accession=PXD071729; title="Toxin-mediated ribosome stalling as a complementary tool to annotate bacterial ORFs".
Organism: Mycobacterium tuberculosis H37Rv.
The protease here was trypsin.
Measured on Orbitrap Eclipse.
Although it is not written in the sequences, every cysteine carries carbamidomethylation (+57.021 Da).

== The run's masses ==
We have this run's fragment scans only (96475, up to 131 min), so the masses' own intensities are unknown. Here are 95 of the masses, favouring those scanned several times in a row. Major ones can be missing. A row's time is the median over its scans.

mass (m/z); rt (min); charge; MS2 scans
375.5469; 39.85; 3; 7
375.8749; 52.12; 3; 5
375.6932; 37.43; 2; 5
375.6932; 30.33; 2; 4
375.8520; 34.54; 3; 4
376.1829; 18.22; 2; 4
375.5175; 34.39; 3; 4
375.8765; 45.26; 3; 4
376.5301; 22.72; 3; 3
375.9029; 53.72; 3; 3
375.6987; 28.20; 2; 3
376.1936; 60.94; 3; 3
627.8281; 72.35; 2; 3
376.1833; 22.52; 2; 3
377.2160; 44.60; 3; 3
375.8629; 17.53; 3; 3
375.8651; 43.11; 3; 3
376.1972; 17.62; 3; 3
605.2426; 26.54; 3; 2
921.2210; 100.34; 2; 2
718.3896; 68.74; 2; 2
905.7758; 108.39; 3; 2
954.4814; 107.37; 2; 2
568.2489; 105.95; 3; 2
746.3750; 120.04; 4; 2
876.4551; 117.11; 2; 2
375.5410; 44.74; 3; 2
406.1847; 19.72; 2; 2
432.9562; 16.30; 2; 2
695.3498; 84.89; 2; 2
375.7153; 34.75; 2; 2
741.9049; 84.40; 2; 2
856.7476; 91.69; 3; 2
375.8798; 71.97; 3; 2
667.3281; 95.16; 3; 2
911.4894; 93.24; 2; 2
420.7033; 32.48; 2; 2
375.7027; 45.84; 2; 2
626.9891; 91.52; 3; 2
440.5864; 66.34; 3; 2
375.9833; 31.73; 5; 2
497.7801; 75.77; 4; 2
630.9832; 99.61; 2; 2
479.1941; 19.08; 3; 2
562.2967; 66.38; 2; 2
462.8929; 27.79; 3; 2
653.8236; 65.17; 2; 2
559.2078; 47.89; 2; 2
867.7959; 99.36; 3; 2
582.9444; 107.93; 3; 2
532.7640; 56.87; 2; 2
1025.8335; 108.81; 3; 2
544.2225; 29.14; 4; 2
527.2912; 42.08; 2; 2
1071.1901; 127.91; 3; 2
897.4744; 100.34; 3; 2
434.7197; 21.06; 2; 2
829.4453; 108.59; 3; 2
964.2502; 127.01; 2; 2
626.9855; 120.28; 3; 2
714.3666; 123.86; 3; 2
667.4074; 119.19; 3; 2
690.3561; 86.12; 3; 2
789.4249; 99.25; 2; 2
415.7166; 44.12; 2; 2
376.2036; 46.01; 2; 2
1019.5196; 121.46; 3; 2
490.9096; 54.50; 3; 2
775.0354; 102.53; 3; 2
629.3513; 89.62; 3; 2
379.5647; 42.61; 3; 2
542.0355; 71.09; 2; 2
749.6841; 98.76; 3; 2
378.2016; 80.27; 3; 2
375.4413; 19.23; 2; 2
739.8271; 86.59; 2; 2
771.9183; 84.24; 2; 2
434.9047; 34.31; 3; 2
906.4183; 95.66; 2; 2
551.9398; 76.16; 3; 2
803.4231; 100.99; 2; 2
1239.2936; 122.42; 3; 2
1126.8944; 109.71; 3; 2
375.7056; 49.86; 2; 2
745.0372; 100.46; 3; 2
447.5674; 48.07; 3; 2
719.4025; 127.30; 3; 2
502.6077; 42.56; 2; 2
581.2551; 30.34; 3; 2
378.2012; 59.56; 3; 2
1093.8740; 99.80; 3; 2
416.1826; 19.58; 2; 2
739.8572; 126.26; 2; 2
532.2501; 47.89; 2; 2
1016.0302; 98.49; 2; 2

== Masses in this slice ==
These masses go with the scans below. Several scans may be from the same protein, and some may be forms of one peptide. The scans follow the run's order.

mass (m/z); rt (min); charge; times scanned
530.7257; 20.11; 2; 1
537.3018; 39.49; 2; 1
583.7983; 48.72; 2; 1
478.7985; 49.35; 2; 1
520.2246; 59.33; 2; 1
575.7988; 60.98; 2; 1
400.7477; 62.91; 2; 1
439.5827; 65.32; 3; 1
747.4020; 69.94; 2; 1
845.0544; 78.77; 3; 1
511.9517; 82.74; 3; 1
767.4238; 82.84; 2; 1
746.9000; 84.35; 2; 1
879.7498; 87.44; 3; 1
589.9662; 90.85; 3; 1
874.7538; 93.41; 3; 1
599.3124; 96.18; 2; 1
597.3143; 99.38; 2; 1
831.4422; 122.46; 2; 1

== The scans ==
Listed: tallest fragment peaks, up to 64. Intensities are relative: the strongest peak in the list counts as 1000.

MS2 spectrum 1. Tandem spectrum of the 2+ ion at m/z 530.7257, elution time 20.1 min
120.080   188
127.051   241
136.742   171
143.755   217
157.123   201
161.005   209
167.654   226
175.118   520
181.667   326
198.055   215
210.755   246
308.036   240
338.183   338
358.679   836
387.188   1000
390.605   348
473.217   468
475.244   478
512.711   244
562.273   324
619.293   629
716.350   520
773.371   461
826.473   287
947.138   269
Peak identities:
  175.118 y1 +R
  338.183 y2 +Y
  475.244 y3 +H
  562.273 y4 +S
  619.293 y5 +G
  716.350 y6 +P
  358.679 y6++
  773.371 y7 +G
  387.188 y7++
  473.217 y9++ +GD
Sequences that fit:
1. DGDGPGSHYR (near certain, 99%)

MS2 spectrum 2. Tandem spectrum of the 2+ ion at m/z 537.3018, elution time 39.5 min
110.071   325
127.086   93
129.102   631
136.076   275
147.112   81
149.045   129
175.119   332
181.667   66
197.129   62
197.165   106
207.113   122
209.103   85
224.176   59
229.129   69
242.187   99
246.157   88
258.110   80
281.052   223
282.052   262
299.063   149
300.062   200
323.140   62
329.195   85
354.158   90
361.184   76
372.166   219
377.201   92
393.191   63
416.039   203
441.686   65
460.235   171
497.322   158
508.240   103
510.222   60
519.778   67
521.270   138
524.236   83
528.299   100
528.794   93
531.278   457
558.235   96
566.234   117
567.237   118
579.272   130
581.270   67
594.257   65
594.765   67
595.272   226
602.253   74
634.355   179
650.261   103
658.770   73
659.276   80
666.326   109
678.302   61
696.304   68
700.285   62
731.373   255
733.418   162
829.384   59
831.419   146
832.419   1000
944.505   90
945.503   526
Peak identities:
  175.119 y1 +R
  361.184 y3 +GE
  731.373 y7
  832.419 y8 +T
  945.503 y9 +L
  242.187 b2 +KL
  224.176 b2-H2O
  528.299 precursor-H2O++
  528.794 precursor-NH3++
  258.110 int. AEG
Sequences that fit:
1. KLTAEGLGER (near certain, 99%)
Another precursor seems to contribute: AYHAM[+15.9949]SSTHEANTMAMM[+15.9949]AR/4 at m/z 536.48, with y2 246.157, b3 372.166, y3 393.191, y4 524.236, y5 595.272

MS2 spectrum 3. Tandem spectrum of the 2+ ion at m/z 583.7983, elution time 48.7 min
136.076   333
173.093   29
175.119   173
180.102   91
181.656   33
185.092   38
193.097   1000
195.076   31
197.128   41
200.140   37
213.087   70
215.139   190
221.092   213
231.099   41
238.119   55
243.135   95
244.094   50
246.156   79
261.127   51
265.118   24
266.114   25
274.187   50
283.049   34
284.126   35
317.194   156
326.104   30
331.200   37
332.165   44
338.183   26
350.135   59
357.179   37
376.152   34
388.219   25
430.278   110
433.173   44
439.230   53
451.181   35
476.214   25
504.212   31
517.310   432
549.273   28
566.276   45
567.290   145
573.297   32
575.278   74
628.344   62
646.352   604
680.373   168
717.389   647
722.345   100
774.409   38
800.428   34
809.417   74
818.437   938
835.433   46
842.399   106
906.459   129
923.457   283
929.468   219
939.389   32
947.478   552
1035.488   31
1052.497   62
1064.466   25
Peak identities:
  331.200 y3 +PSK
  388.219 y4 +G
  722.345 y8
  835.433 y9 +I
  906.459 y10 +A
  261.127 b2 +IM[+15.9949]
  332.165 b3 +A
  1035.488 y11-H2O
  197.128 b2-CH4SO
  575.278 precursor-NH3++
  136.076 Imm-Y
Sequences that fit:
1. IM[+15.9949]AIGGGYGPSK (likely, 70%)
Another precursor seems to contribute: GYETAESLAAR/2 at m/z 584.29, with y1 175.119, b2 221.092, y2 246.156, y3 317.194, b3 350.135, y4 430.278, b4 451.181, y5 517.310, y6 646.352, y7 717.389, y8 818.437, y9 947.478

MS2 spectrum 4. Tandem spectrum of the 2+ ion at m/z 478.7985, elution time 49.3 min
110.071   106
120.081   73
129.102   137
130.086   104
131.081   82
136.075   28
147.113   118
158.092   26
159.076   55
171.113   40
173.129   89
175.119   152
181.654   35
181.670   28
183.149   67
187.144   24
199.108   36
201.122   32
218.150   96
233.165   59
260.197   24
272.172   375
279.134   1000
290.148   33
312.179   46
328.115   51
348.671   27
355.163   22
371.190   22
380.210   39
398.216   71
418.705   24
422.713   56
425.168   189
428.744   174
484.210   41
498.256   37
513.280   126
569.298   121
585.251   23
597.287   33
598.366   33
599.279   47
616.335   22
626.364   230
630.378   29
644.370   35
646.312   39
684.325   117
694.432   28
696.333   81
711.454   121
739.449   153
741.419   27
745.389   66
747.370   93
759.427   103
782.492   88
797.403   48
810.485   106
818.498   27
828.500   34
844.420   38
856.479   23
Peak identities:
  147.113 y1 +K
  218.150 y2 +A
  513.280 b4
  626.364 b5 +L
  739.449 b6 +L
  810.485 b7 +A
  129.102 y1-H2O
  130.086 y1-NH3
  201.122 y2-NH3
  598.366 a5
  711.454 a6
  782.492 a7
Sequences that fit:
1. RNIELLAK (very likely, 90%)

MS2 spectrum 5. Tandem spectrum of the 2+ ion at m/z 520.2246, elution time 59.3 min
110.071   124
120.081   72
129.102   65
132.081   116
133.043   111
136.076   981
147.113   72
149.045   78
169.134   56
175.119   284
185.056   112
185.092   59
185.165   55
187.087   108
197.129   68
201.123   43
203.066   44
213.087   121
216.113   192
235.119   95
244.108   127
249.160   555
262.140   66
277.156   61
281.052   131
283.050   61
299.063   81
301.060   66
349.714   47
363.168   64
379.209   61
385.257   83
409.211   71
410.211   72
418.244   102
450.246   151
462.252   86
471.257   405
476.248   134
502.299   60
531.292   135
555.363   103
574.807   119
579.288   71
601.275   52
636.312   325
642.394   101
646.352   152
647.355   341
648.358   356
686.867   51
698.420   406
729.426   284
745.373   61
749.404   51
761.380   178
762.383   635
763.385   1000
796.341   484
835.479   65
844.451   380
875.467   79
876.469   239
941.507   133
Peak identities:
  175.119 y1 +R
  379.209 y3 +GF
  450.246 y4 +A
  579.288 y5 +E
  636.312 y6 +G
  796.341 y7 +C
  244.108 b2 +GW
  216.113 a2
  120.081 Imm-F
  133.043 Imm-C(cam)
Sequences that fit:
1. GWCGEAGFR (near certain, 99%)
Another precursor seems to contribute: VPDSSGLPLR/2 at m/z 520.79, with b2 197.129, y3 385.257, y5 555.363, y6 642.394, y7 729.426, y8 844.451, y9 941.507

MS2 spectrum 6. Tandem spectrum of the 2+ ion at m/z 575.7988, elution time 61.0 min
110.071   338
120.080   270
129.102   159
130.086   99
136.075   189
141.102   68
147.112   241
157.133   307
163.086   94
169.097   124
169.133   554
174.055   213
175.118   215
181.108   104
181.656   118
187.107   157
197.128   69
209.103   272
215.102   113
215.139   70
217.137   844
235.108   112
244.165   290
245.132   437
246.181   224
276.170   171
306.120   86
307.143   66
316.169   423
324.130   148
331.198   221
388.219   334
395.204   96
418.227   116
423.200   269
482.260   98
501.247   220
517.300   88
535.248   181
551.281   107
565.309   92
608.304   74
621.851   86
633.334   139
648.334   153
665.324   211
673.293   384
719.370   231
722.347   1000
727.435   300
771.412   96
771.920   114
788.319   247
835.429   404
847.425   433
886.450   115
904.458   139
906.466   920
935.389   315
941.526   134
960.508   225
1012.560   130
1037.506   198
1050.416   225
Peak identities:
  147.112 y1 +K
  331.198 y3 +PS
  388.219 y4 +G
  551.281 y5 +Y
  608.304 y6 +G
  665.324 y7 +G
  722.347 y8 +G
  835.429 y9 +I
  906.466 y10 +A
  1037.506 y11 +M
  245.132 b2 +IM
  316.169 b3 +A
  129.102 y1-H2O
  130.086 y1-NH3
  217.137 a2
  136.075 Imm-Y
Sequences that fit:
1. IMAIGGGYGPSK (near certain, 99%)
Another precursor seems to contribute: HADVPIVGDVK/2 at m/z 575.32, with b2 209.103, y2 246.181, b3 324.130, y4 418.227, b4 423.200, y5 517.300, b6 633.334, y7 727.435, y9 941.526, y10 1012.560

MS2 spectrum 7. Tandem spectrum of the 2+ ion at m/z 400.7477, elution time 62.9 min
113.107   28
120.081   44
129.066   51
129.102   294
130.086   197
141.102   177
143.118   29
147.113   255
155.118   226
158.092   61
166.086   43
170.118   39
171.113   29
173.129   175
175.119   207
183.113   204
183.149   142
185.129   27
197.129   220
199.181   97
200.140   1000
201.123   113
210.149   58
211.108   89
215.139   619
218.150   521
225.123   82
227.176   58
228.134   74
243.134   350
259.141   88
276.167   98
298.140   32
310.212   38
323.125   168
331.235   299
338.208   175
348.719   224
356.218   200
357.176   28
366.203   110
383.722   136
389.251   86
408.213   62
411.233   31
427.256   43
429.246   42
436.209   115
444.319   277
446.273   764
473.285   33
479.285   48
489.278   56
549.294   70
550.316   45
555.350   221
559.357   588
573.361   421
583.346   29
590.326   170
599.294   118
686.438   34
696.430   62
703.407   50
Compared with scan 4, this peptide measures about 156.10 Da lighter. Recurring here: scan 4's y1 and y2. Shifted by that mass: that scan's b4 to 357.176 (b3 here), b6 to 583.346 (b5 here).
Peak identities:
  147.113 y1 +K
  218.150 y2 +A
  331.235 y3 +L
  444.319 y4 +L
  573.361 y5 +E
  228.134 b2 +NI
  357.176 b3 +E
  583.346 b5 +LL
  129.102 y1-H2O
  130.086 y1-NH3
  201.123 y2-NH3
  555.350 y5-H2O
  211.108 b2-NH3
  200.140 a2
  427.256 int. ELLA
Sequences that fit:
1. NIELLAK (near certain, 99%)
Another precursor seems to contribute: EILGLTR/2 at m/z 401.25, with y1 175.119, b2 243.134, y2 276.167, b3 356.218, y3 389.251, y4 446.273, y5 559.357

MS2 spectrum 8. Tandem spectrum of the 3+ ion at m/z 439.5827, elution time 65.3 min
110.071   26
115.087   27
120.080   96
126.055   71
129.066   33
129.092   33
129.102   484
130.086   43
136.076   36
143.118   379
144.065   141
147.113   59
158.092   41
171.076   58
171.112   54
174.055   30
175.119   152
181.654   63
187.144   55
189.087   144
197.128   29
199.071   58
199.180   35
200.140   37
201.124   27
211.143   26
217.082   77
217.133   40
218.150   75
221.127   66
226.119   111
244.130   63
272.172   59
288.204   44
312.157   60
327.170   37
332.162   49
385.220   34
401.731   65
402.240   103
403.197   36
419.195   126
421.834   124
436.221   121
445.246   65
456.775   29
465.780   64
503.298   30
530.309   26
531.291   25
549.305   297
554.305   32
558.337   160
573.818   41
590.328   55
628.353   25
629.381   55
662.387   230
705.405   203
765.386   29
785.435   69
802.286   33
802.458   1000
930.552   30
Peak identities:
  175.119 y1 +R
  288.204 y2 +I
  558.337 y5 +GVN
  705.405 y6 +F
  802.458 y7 +P
  401.731 y7++
  930.552 y8 +K
  465.780 y8++
  573.818 y10++ +TD
  171.112 b2 +AV
  158.092 y1-NH3
  385.220 y3-NH3
  785.435 y7-NH3
  143.118 a2
  189.087 int. TD-CO
  199.071 int. TD-H2O
  201.124 int. VT
  217.082 int. TD
  244.130 int. DK
  120.080 Imm-F
Sequences that fit:
1. AVTDKPFGVNIR (near certain, 99%)

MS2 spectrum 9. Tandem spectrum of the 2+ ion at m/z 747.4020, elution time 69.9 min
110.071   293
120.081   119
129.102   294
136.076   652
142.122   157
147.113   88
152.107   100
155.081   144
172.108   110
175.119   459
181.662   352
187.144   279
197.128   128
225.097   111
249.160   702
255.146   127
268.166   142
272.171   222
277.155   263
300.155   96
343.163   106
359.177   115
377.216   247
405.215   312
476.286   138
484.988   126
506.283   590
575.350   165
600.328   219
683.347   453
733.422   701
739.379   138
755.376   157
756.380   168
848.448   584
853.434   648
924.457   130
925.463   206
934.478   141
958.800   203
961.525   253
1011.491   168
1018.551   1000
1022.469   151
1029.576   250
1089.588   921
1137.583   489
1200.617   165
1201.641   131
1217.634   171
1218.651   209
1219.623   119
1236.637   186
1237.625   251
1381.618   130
Peak identities:
  175.119 y1 +R
  377.216 y3 +TT
  476.286 y4 +V
  575.350 y5 +V
  733.422 y7 +GT
  848.448 y8 +D
  961.525 y9 +L
  1018.551 y10 +G
  1089.588 y11 +A
  1217.634 y12 +Q
  277.155 b2 +YL
  405.215 b3 +Q
  1218.651 b12
  600.328 y12-H2O++
  1200.617 b12-H2O
  249.160 a2
  343.163 int. GLDG
  136.076 Imm-Y
Sequences that fit:
1. YLQAGLDGTVVTTR (near certain, 99%)
Another precursor seems to contribute: LTAEQLDGFRQEHSHVGGGLPSYPHPR/4 at m/z 747.12, with y2 272.171, y4 506.283, y6 756.380, y7 853.434, y11 1137.583

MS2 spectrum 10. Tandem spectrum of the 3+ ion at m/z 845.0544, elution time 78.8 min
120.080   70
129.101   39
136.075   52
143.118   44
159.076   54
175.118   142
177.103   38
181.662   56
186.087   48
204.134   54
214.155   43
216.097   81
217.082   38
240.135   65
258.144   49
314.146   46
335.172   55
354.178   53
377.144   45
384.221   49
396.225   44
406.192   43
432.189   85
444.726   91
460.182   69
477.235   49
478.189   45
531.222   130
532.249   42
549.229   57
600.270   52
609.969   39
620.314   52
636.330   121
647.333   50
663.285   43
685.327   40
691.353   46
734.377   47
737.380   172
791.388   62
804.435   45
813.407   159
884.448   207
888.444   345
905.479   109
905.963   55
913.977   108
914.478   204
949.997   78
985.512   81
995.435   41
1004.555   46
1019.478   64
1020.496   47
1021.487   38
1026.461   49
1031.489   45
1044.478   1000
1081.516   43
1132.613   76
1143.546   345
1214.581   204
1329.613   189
Peak identities:
  204.134 y2 +GK
  477.235 y5 +SAD
  647.333 y7 +GL
  734.377 y8 +S
  791.388 y9 +G
  888.444 y10 +P
  444.726 y10++
  1019.478 y11 +M
  186.087 b2 +NA
  314.146 b3 +Q
  600.270 b6 +SQA
  129.101 y1-H2O
Sequences that fit:
1. NAQSQANADGIIDTDMPGSGLSADGK (very likely, 90%)

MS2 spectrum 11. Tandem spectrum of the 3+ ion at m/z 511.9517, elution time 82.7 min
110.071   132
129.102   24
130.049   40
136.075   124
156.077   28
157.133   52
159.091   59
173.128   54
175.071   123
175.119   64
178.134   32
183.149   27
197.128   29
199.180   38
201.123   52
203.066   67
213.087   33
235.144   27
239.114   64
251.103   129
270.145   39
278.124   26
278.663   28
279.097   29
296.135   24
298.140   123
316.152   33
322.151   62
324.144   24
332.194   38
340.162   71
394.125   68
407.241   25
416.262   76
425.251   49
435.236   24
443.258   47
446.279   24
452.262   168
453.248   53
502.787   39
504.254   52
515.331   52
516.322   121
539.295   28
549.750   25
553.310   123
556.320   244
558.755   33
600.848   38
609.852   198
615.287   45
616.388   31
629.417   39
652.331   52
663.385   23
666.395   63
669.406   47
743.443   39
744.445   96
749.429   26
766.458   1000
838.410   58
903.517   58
Peak identities:
  175.119 y1 +R
  556.320 y5
  278.663 y5++
  669.406 y6 +L
  766.458 y7 +P
  903.517 y8 +H
  452.262 y8++
  502.787 y9++ +T
  553.310 y10++ +T
  609.852 y11++ +L
  666.395 y12++ +L
  203.066 b2 +DS
  316.152 b3 +L
  539.295 y5-NH3
  749.429 y7-NH3
  600.848 y11-H2O++
  298.140 b3-H2O
  175.071 a2
  173.128 int. SL-CO
  201.123 int. SL
  239.114 int. TH
  322.151 int. TTH-H2O
  340.162 int. TTH
  453.248 int. LTTH
  110.071 Imm-H
Sequences that fit:
1. DSLLTTHPLPNIGR (near certain, 99%)

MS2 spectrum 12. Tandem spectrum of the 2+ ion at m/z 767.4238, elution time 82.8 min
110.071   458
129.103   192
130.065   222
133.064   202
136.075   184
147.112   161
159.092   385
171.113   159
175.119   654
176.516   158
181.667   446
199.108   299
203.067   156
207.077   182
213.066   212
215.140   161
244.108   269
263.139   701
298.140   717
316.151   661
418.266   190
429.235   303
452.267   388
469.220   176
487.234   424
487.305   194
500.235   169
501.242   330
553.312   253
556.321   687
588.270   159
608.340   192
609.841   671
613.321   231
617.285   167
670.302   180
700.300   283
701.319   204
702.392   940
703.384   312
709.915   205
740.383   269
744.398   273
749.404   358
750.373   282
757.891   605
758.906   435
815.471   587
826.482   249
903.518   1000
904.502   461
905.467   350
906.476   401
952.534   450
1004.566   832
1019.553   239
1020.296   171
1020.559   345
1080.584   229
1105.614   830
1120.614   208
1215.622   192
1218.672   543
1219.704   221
Same neutral mass as scan 11, in a different charge state and at about the same time. The peaks in common include that scan's b2, b3, y1, y5, y8, y8++ and y10++.
Peak identities:
  175.119 y1 +R
  556.321 y5
  903.518 y8 +HPL
  452.267 y8++
  1004.566 y9 +T
  1105.614 y10 +T
  553.312 y10++
  709.915 y13++ +SLL
  203.067 b2 +DS
  316.151 b3 +L
  429.235 b4 +L
  298.140 b3-H2O
  613.321 b6-H2O
  750.373 b7-H2O
  758.906 precursor-NH3++
  171.113 int. IG
  215.140 int. LT
  110.071 Imm-H
Sequences that fit:
1. DSLLTTHPLPNIGR (near certain, 99%)

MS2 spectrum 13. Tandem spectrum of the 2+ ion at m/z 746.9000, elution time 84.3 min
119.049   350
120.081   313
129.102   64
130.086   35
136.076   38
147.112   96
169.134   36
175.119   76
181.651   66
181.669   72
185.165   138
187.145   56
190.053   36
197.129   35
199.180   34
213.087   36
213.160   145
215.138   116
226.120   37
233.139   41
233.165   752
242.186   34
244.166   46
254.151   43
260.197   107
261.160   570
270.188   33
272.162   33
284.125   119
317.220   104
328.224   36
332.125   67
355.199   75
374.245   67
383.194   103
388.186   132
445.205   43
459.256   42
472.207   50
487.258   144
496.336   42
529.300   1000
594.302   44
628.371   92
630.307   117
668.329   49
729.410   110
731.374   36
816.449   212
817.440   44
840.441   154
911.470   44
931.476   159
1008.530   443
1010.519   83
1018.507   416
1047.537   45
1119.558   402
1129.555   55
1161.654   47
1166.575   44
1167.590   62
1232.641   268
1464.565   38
Peak identities:
  147.112 y1 +K
  317.220 y3 +AV
  529.300 y5 +PD
  628.371 y6 +V
  729.410 y7 +T
  816.449 y8 +S
  931.476 y9 +D
  1018.507 y10 +S
  1119.558 y11 +T
  1232.641 y12 +L
  261.160 b2 +FL
  374.245 b3 +L
  129.102 y1-H2O
  130.086 y1-NH3
  233.165 a2
  169.134 int. VP-CO
  187.145 int. LT-CO
  197.129 int. VP
  213.087 int. PD
  215.138 int. LT
  284.125 int. PDA
  328.224 int. LLT
  383.194 int. VPDA
  120.081 Imm-F
Sequences that fit:
1. FLLTSDSTVPDAVK (near certain, 99%)

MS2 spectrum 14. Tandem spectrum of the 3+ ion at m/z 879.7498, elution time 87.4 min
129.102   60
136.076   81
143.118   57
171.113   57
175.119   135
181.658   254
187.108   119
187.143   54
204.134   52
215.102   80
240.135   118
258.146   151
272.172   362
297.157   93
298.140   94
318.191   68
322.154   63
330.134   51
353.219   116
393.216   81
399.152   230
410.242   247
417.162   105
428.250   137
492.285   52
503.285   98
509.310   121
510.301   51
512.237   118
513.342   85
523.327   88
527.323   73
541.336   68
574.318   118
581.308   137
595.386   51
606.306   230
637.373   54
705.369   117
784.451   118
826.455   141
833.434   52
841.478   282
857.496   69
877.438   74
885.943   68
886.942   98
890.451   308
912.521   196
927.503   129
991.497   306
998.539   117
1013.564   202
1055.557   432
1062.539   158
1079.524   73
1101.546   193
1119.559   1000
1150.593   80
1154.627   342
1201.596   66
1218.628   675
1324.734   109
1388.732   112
Peak identities:
  204.134 y2 +GK
  503.285 y5 +GEL
  574.318 y6 +A
  784.451 y8 +PL
  841.478 y9 +G
  912.521 y10 +A
  1013.564 y11 +T
  885.943 y18++
  215.102 b2 +DV
  330.134 b3 +D
  417.162 b4 +S
  129.102 y1-H2O
  428.250 y4-H2O
  877.438 y18-NH3++
  399.152 b4-H2O
  512.237 b5-H2O
  187.108 a2
  136.076 Imm-Y
Sequences that fit:
1. DVDSIYSSPM[+15.9949]AADQQTAGPLAGELGK (very likely, 90%)
Another precursor seems to contribute: GLSIGIVGATGQVGQVM[+15.9949]R/2 at m/z 879.98, with b2 171.113, y1 175.119, b3 258.146, y2 322.154, b6 541.336, y5 606.306, y6 705.369, y7 833.434, y8 890.451, y9 991.497, y10 1062.539, y11 1119.559, y12 1218.628, y14 1388.732

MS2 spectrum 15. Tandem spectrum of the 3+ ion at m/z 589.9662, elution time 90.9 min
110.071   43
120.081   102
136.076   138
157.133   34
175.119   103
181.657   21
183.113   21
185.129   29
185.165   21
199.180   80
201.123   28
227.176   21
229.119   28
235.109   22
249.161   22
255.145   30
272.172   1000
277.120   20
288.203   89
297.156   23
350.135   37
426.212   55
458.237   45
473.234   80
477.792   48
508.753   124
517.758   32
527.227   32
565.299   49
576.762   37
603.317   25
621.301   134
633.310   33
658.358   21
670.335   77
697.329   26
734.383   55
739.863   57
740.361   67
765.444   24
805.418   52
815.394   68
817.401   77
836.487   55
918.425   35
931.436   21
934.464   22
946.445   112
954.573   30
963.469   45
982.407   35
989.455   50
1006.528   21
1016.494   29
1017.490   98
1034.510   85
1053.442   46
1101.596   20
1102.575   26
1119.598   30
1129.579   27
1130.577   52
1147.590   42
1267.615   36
Peak identities:
  175.119 y1 +R
  272.172 y2 +P
  458.237 y4 +AD
  621.301 y5 +Y
  734.383 y6 +L
  805.418 y7 +A
  934.464 y8 +E
  963.469 b8
  1034.510 b9 +A
  517.758 b9++
  1147.590 b10 +L
  255.145 y2-NH3
  426.212 b4-NH3
  670.335 b6-NH3
  817.401 b7-NH3
  946.445 b8-NH3
  473.234 b8-H2O++
  1016.494 b9-H2O
  508.753 b9-H2O++
  1129.579 b10-H2O
  565.299 b10-H2O++
  739.863 b13-H2O++
  1119.598 a10
  157.133 int. AL-CO
  185.129 int. AL
  235.109 int. YA
  277.120 int. FE
  350.135 int. YAD
  120.081 Imm-F
  136.076 Imm-Y
  740.361 b13-H2O++ iso1
Sequences that fit:
1. QTGRPFFEALYADPR (near certain, 99%)

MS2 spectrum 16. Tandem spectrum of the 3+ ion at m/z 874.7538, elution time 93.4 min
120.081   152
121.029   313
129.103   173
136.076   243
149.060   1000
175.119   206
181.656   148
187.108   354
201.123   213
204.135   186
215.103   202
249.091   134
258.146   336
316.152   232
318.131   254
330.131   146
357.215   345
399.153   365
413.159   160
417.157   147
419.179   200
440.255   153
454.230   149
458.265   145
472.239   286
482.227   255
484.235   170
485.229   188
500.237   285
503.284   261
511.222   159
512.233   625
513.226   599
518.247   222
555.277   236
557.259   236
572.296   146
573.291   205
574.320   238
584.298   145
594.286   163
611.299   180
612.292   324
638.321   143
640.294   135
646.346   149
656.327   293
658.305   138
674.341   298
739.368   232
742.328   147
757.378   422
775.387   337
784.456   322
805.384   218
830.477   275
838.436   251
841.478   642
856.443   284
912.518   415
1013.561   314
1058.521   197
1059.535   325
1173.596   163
Peak identities:
  204.135 y2 +GK
  503.284 y5 +GEL
  574.320 y6 +A
  784.456 y8 +PL
  841.478 y9 +G
  912.518 y10 +A
  1013.561 y11 +T
  215.103 b2 +DV
  330.131 b3 +D
  417.157 b4 +S
  129.103 y1-H2O
  399.153 b4-H2O
  512.233 b5-H2O
  187.108 a2
  316.152 int. DSI
  136.076 Imm-Y
Sequences that fit:
1. DVDSIYSSPMAADQQTAGPLAGELGK at M+1 (very likely, 90%)

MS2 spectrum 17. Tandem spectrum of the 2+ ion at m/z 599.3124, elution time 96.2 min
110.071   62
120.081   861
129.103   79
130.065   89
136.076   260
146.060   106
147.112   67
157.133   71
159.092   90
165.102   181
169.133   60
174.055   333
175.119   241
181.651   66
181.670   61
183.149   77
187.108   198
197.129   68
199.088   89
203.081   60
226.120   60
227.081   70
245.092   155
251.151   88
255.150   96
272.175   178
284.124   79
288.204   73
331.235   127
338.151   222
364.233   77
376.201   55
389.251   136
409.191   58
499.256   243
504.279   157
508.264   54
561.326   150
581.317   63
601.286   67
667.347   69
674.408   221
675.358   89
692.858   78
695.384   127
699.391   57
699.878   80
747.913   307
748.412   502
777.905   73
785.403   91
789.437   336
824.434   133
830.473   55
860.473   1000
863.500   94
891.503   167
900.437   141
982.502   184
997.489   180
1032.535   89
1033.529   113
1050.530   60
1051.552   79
Peak identities:
  147.112 y1 +K
  331.235 y3 +AL
  561.326 y5 +TE
  674.408 y6 +L
  789.437 y7 +D
  860.473 y8 +A
  338.151 b2 +FW[+3.9949]
  409.191 b3 +A
  129.103 y1-H2O
  1032.535 y9-H2O
  1033.529 y9-NH3
  120.081 Imm-F
  159.092 Imm-W
Sequences that fit:
1. FW[+3.9949]ADLTEALK (very likely, 90%)

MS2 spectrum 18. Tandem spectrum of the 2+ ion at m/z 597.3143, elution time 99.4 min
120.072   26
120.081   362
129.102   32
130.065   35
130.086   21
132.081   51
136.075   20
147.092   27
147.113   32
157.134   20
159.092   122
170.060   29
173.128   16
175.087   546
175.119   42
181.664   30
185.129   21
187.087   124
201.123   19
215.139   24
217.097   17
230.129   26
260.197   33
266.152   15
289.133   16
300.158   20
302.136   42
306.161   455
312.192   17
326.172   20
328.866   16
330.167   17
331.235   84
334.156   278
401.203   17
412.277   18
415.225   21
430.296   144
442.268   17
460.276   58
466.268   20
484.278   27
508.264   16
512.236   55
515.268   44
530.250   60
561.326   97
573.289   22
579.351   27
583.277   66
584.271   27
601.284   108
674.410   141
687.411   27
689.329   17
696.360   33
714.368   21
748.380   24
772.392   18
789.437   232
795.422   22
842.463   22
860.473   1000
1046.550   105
Compared with scan 17, the neutral mass is about 4.00 Da lighter. Shared peaks include that scan's y1, y3, y5, y6, y7 and y8. Shifted by that mass: that scan's b2 to 334.156.
Peak identities:
  147.113 y1 +K
  260.197 y2 +L
  331.235 y3 +A
  460.276 y4 +E
  561.326 y5 +T
  674.410 y6 +L
  789.437 y7 +D
  860.473 y8 +A
  1046.550 y9 +W
  334.156 b2 +FW
  129.102 y1-H2O
  130.086 y1-NH3
  442.268 y4-H2O
  842.463 y8-H2O
  515.268 y9-NH3++
  306.161 a2
  157.134 int. AL-CO
  185.129 int. AL
  215.139 int. LT
  300.158 int. ADL
  302.136 int. TEA
  330.167 int. DLT
  401.203 int. ADLT
  120.081 Imm-F
  159.092 Imm-W
Sequences that fit:
1. FWADLTEALK (near certain, 99%)

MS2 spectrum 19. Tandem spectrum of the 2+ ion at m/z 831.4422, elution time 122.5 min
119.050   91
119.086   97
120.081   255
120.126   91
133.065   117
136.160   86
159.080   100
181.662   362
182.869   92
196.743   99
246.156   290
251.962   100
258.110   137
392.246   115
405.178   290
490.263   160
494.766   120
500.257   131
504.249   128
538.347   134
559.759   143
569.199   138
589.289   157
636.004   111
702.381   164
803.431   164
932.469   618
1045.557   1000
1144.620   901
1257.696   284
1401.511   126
Peak identities:
  246.156 y2 +AR
  589.289 y5 +IDD
  702.381 y6 +L
  803.431 y7 +T
  932.469 y8 +E
  1045.557 y9 +I
  1144.620 y10 +V
  1257.696 y11 +I
  258.110 b3 +EGA
  405.178 b4 +F
  500.257 b5-H2O
  120.081 Imm-F
Sequences that fit:
1. EGAFIVIETLIDDAR (near certain, 99%)

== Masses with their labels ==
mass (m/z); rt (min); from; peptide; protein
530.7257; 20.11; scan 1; DGDGPGSHYR; tcmO
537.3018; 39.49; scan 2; KLTAEGLGER; tcmO
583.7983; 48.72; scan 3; IM[+15.9949]AIGGGYGPSK (uncertain); tcmO, if the peptide is right
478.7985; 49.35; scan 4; RNIELLAK; tcmO
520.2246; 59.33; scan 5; GWCGEAGFR; tcmO
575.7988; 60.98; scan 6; IMAIGGGYGPSK; tcmO
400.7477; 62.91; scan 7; NIELLAK; tcmO
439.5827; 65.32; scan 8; AVTDKPFGVNIR; ipdC
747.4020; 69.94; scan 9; YLQAGLDGTVVTTR; ipdC
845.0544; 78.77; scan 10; NAQSQANADGIIDTDMPGSGLSADGK; lpqD
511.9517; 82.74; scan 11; DSLLTTHPLPNIGR; lpqD
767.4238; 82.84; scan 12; DSLLTTHPLPNIGR; lpqD
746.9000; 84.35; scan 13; FLLTSDSTVPDAVK; ipdC
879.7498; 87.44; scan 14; DVDSIYSSPM[+15.9949]AADQQTAGPLAGELGK; lpqD
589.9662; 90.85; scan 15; QTGRPFFEALYADPR; tcmO
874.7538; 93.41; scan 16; DVDSIYSSPMAADQQTAGPLAGELGK at M+1; lpqD
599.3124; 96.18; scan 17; FW[+3.9949]ADLTEALK; tcmO
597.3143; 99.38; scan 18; FWADLTEALK; tcmO
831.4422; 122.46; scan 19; EGAFIVIETLIDDAR; tcmO

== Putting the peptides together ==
- Scans 1, 2, 4, 5, 6, 7, 15, 17, 18 and 19: 9 peptides of Tetracenpmycin polyketide synthesis 8-o-methyltransferase (tcmO, A0A654ZTH5). These scans cover residues 9-20, 71-80, 111-120, 130-144, 159-166, 214-223, 270-284 and 314-322 of its 340 residues. Scan 3 may belong here too.
- Scans 8, 9 and 13: 3 peptides of (3aS,4S,5R,7aS)-5-hydroxy-7a-methyl-1-oxo-octahydro-1H-indene-4-carboxyl-CoA dehydrogenase (ipdC, P71847). These scans cover residues 62-73, 199-212 and 215-228 of its 355 residues.
- Scans 10, 11, 12, 14 and 16: 3 peptides of Probable conserved lipoprotein LpqD (lpqD, O50416). These scans cover residues 42-67, 81-106 and 200-213 of its 236 residues.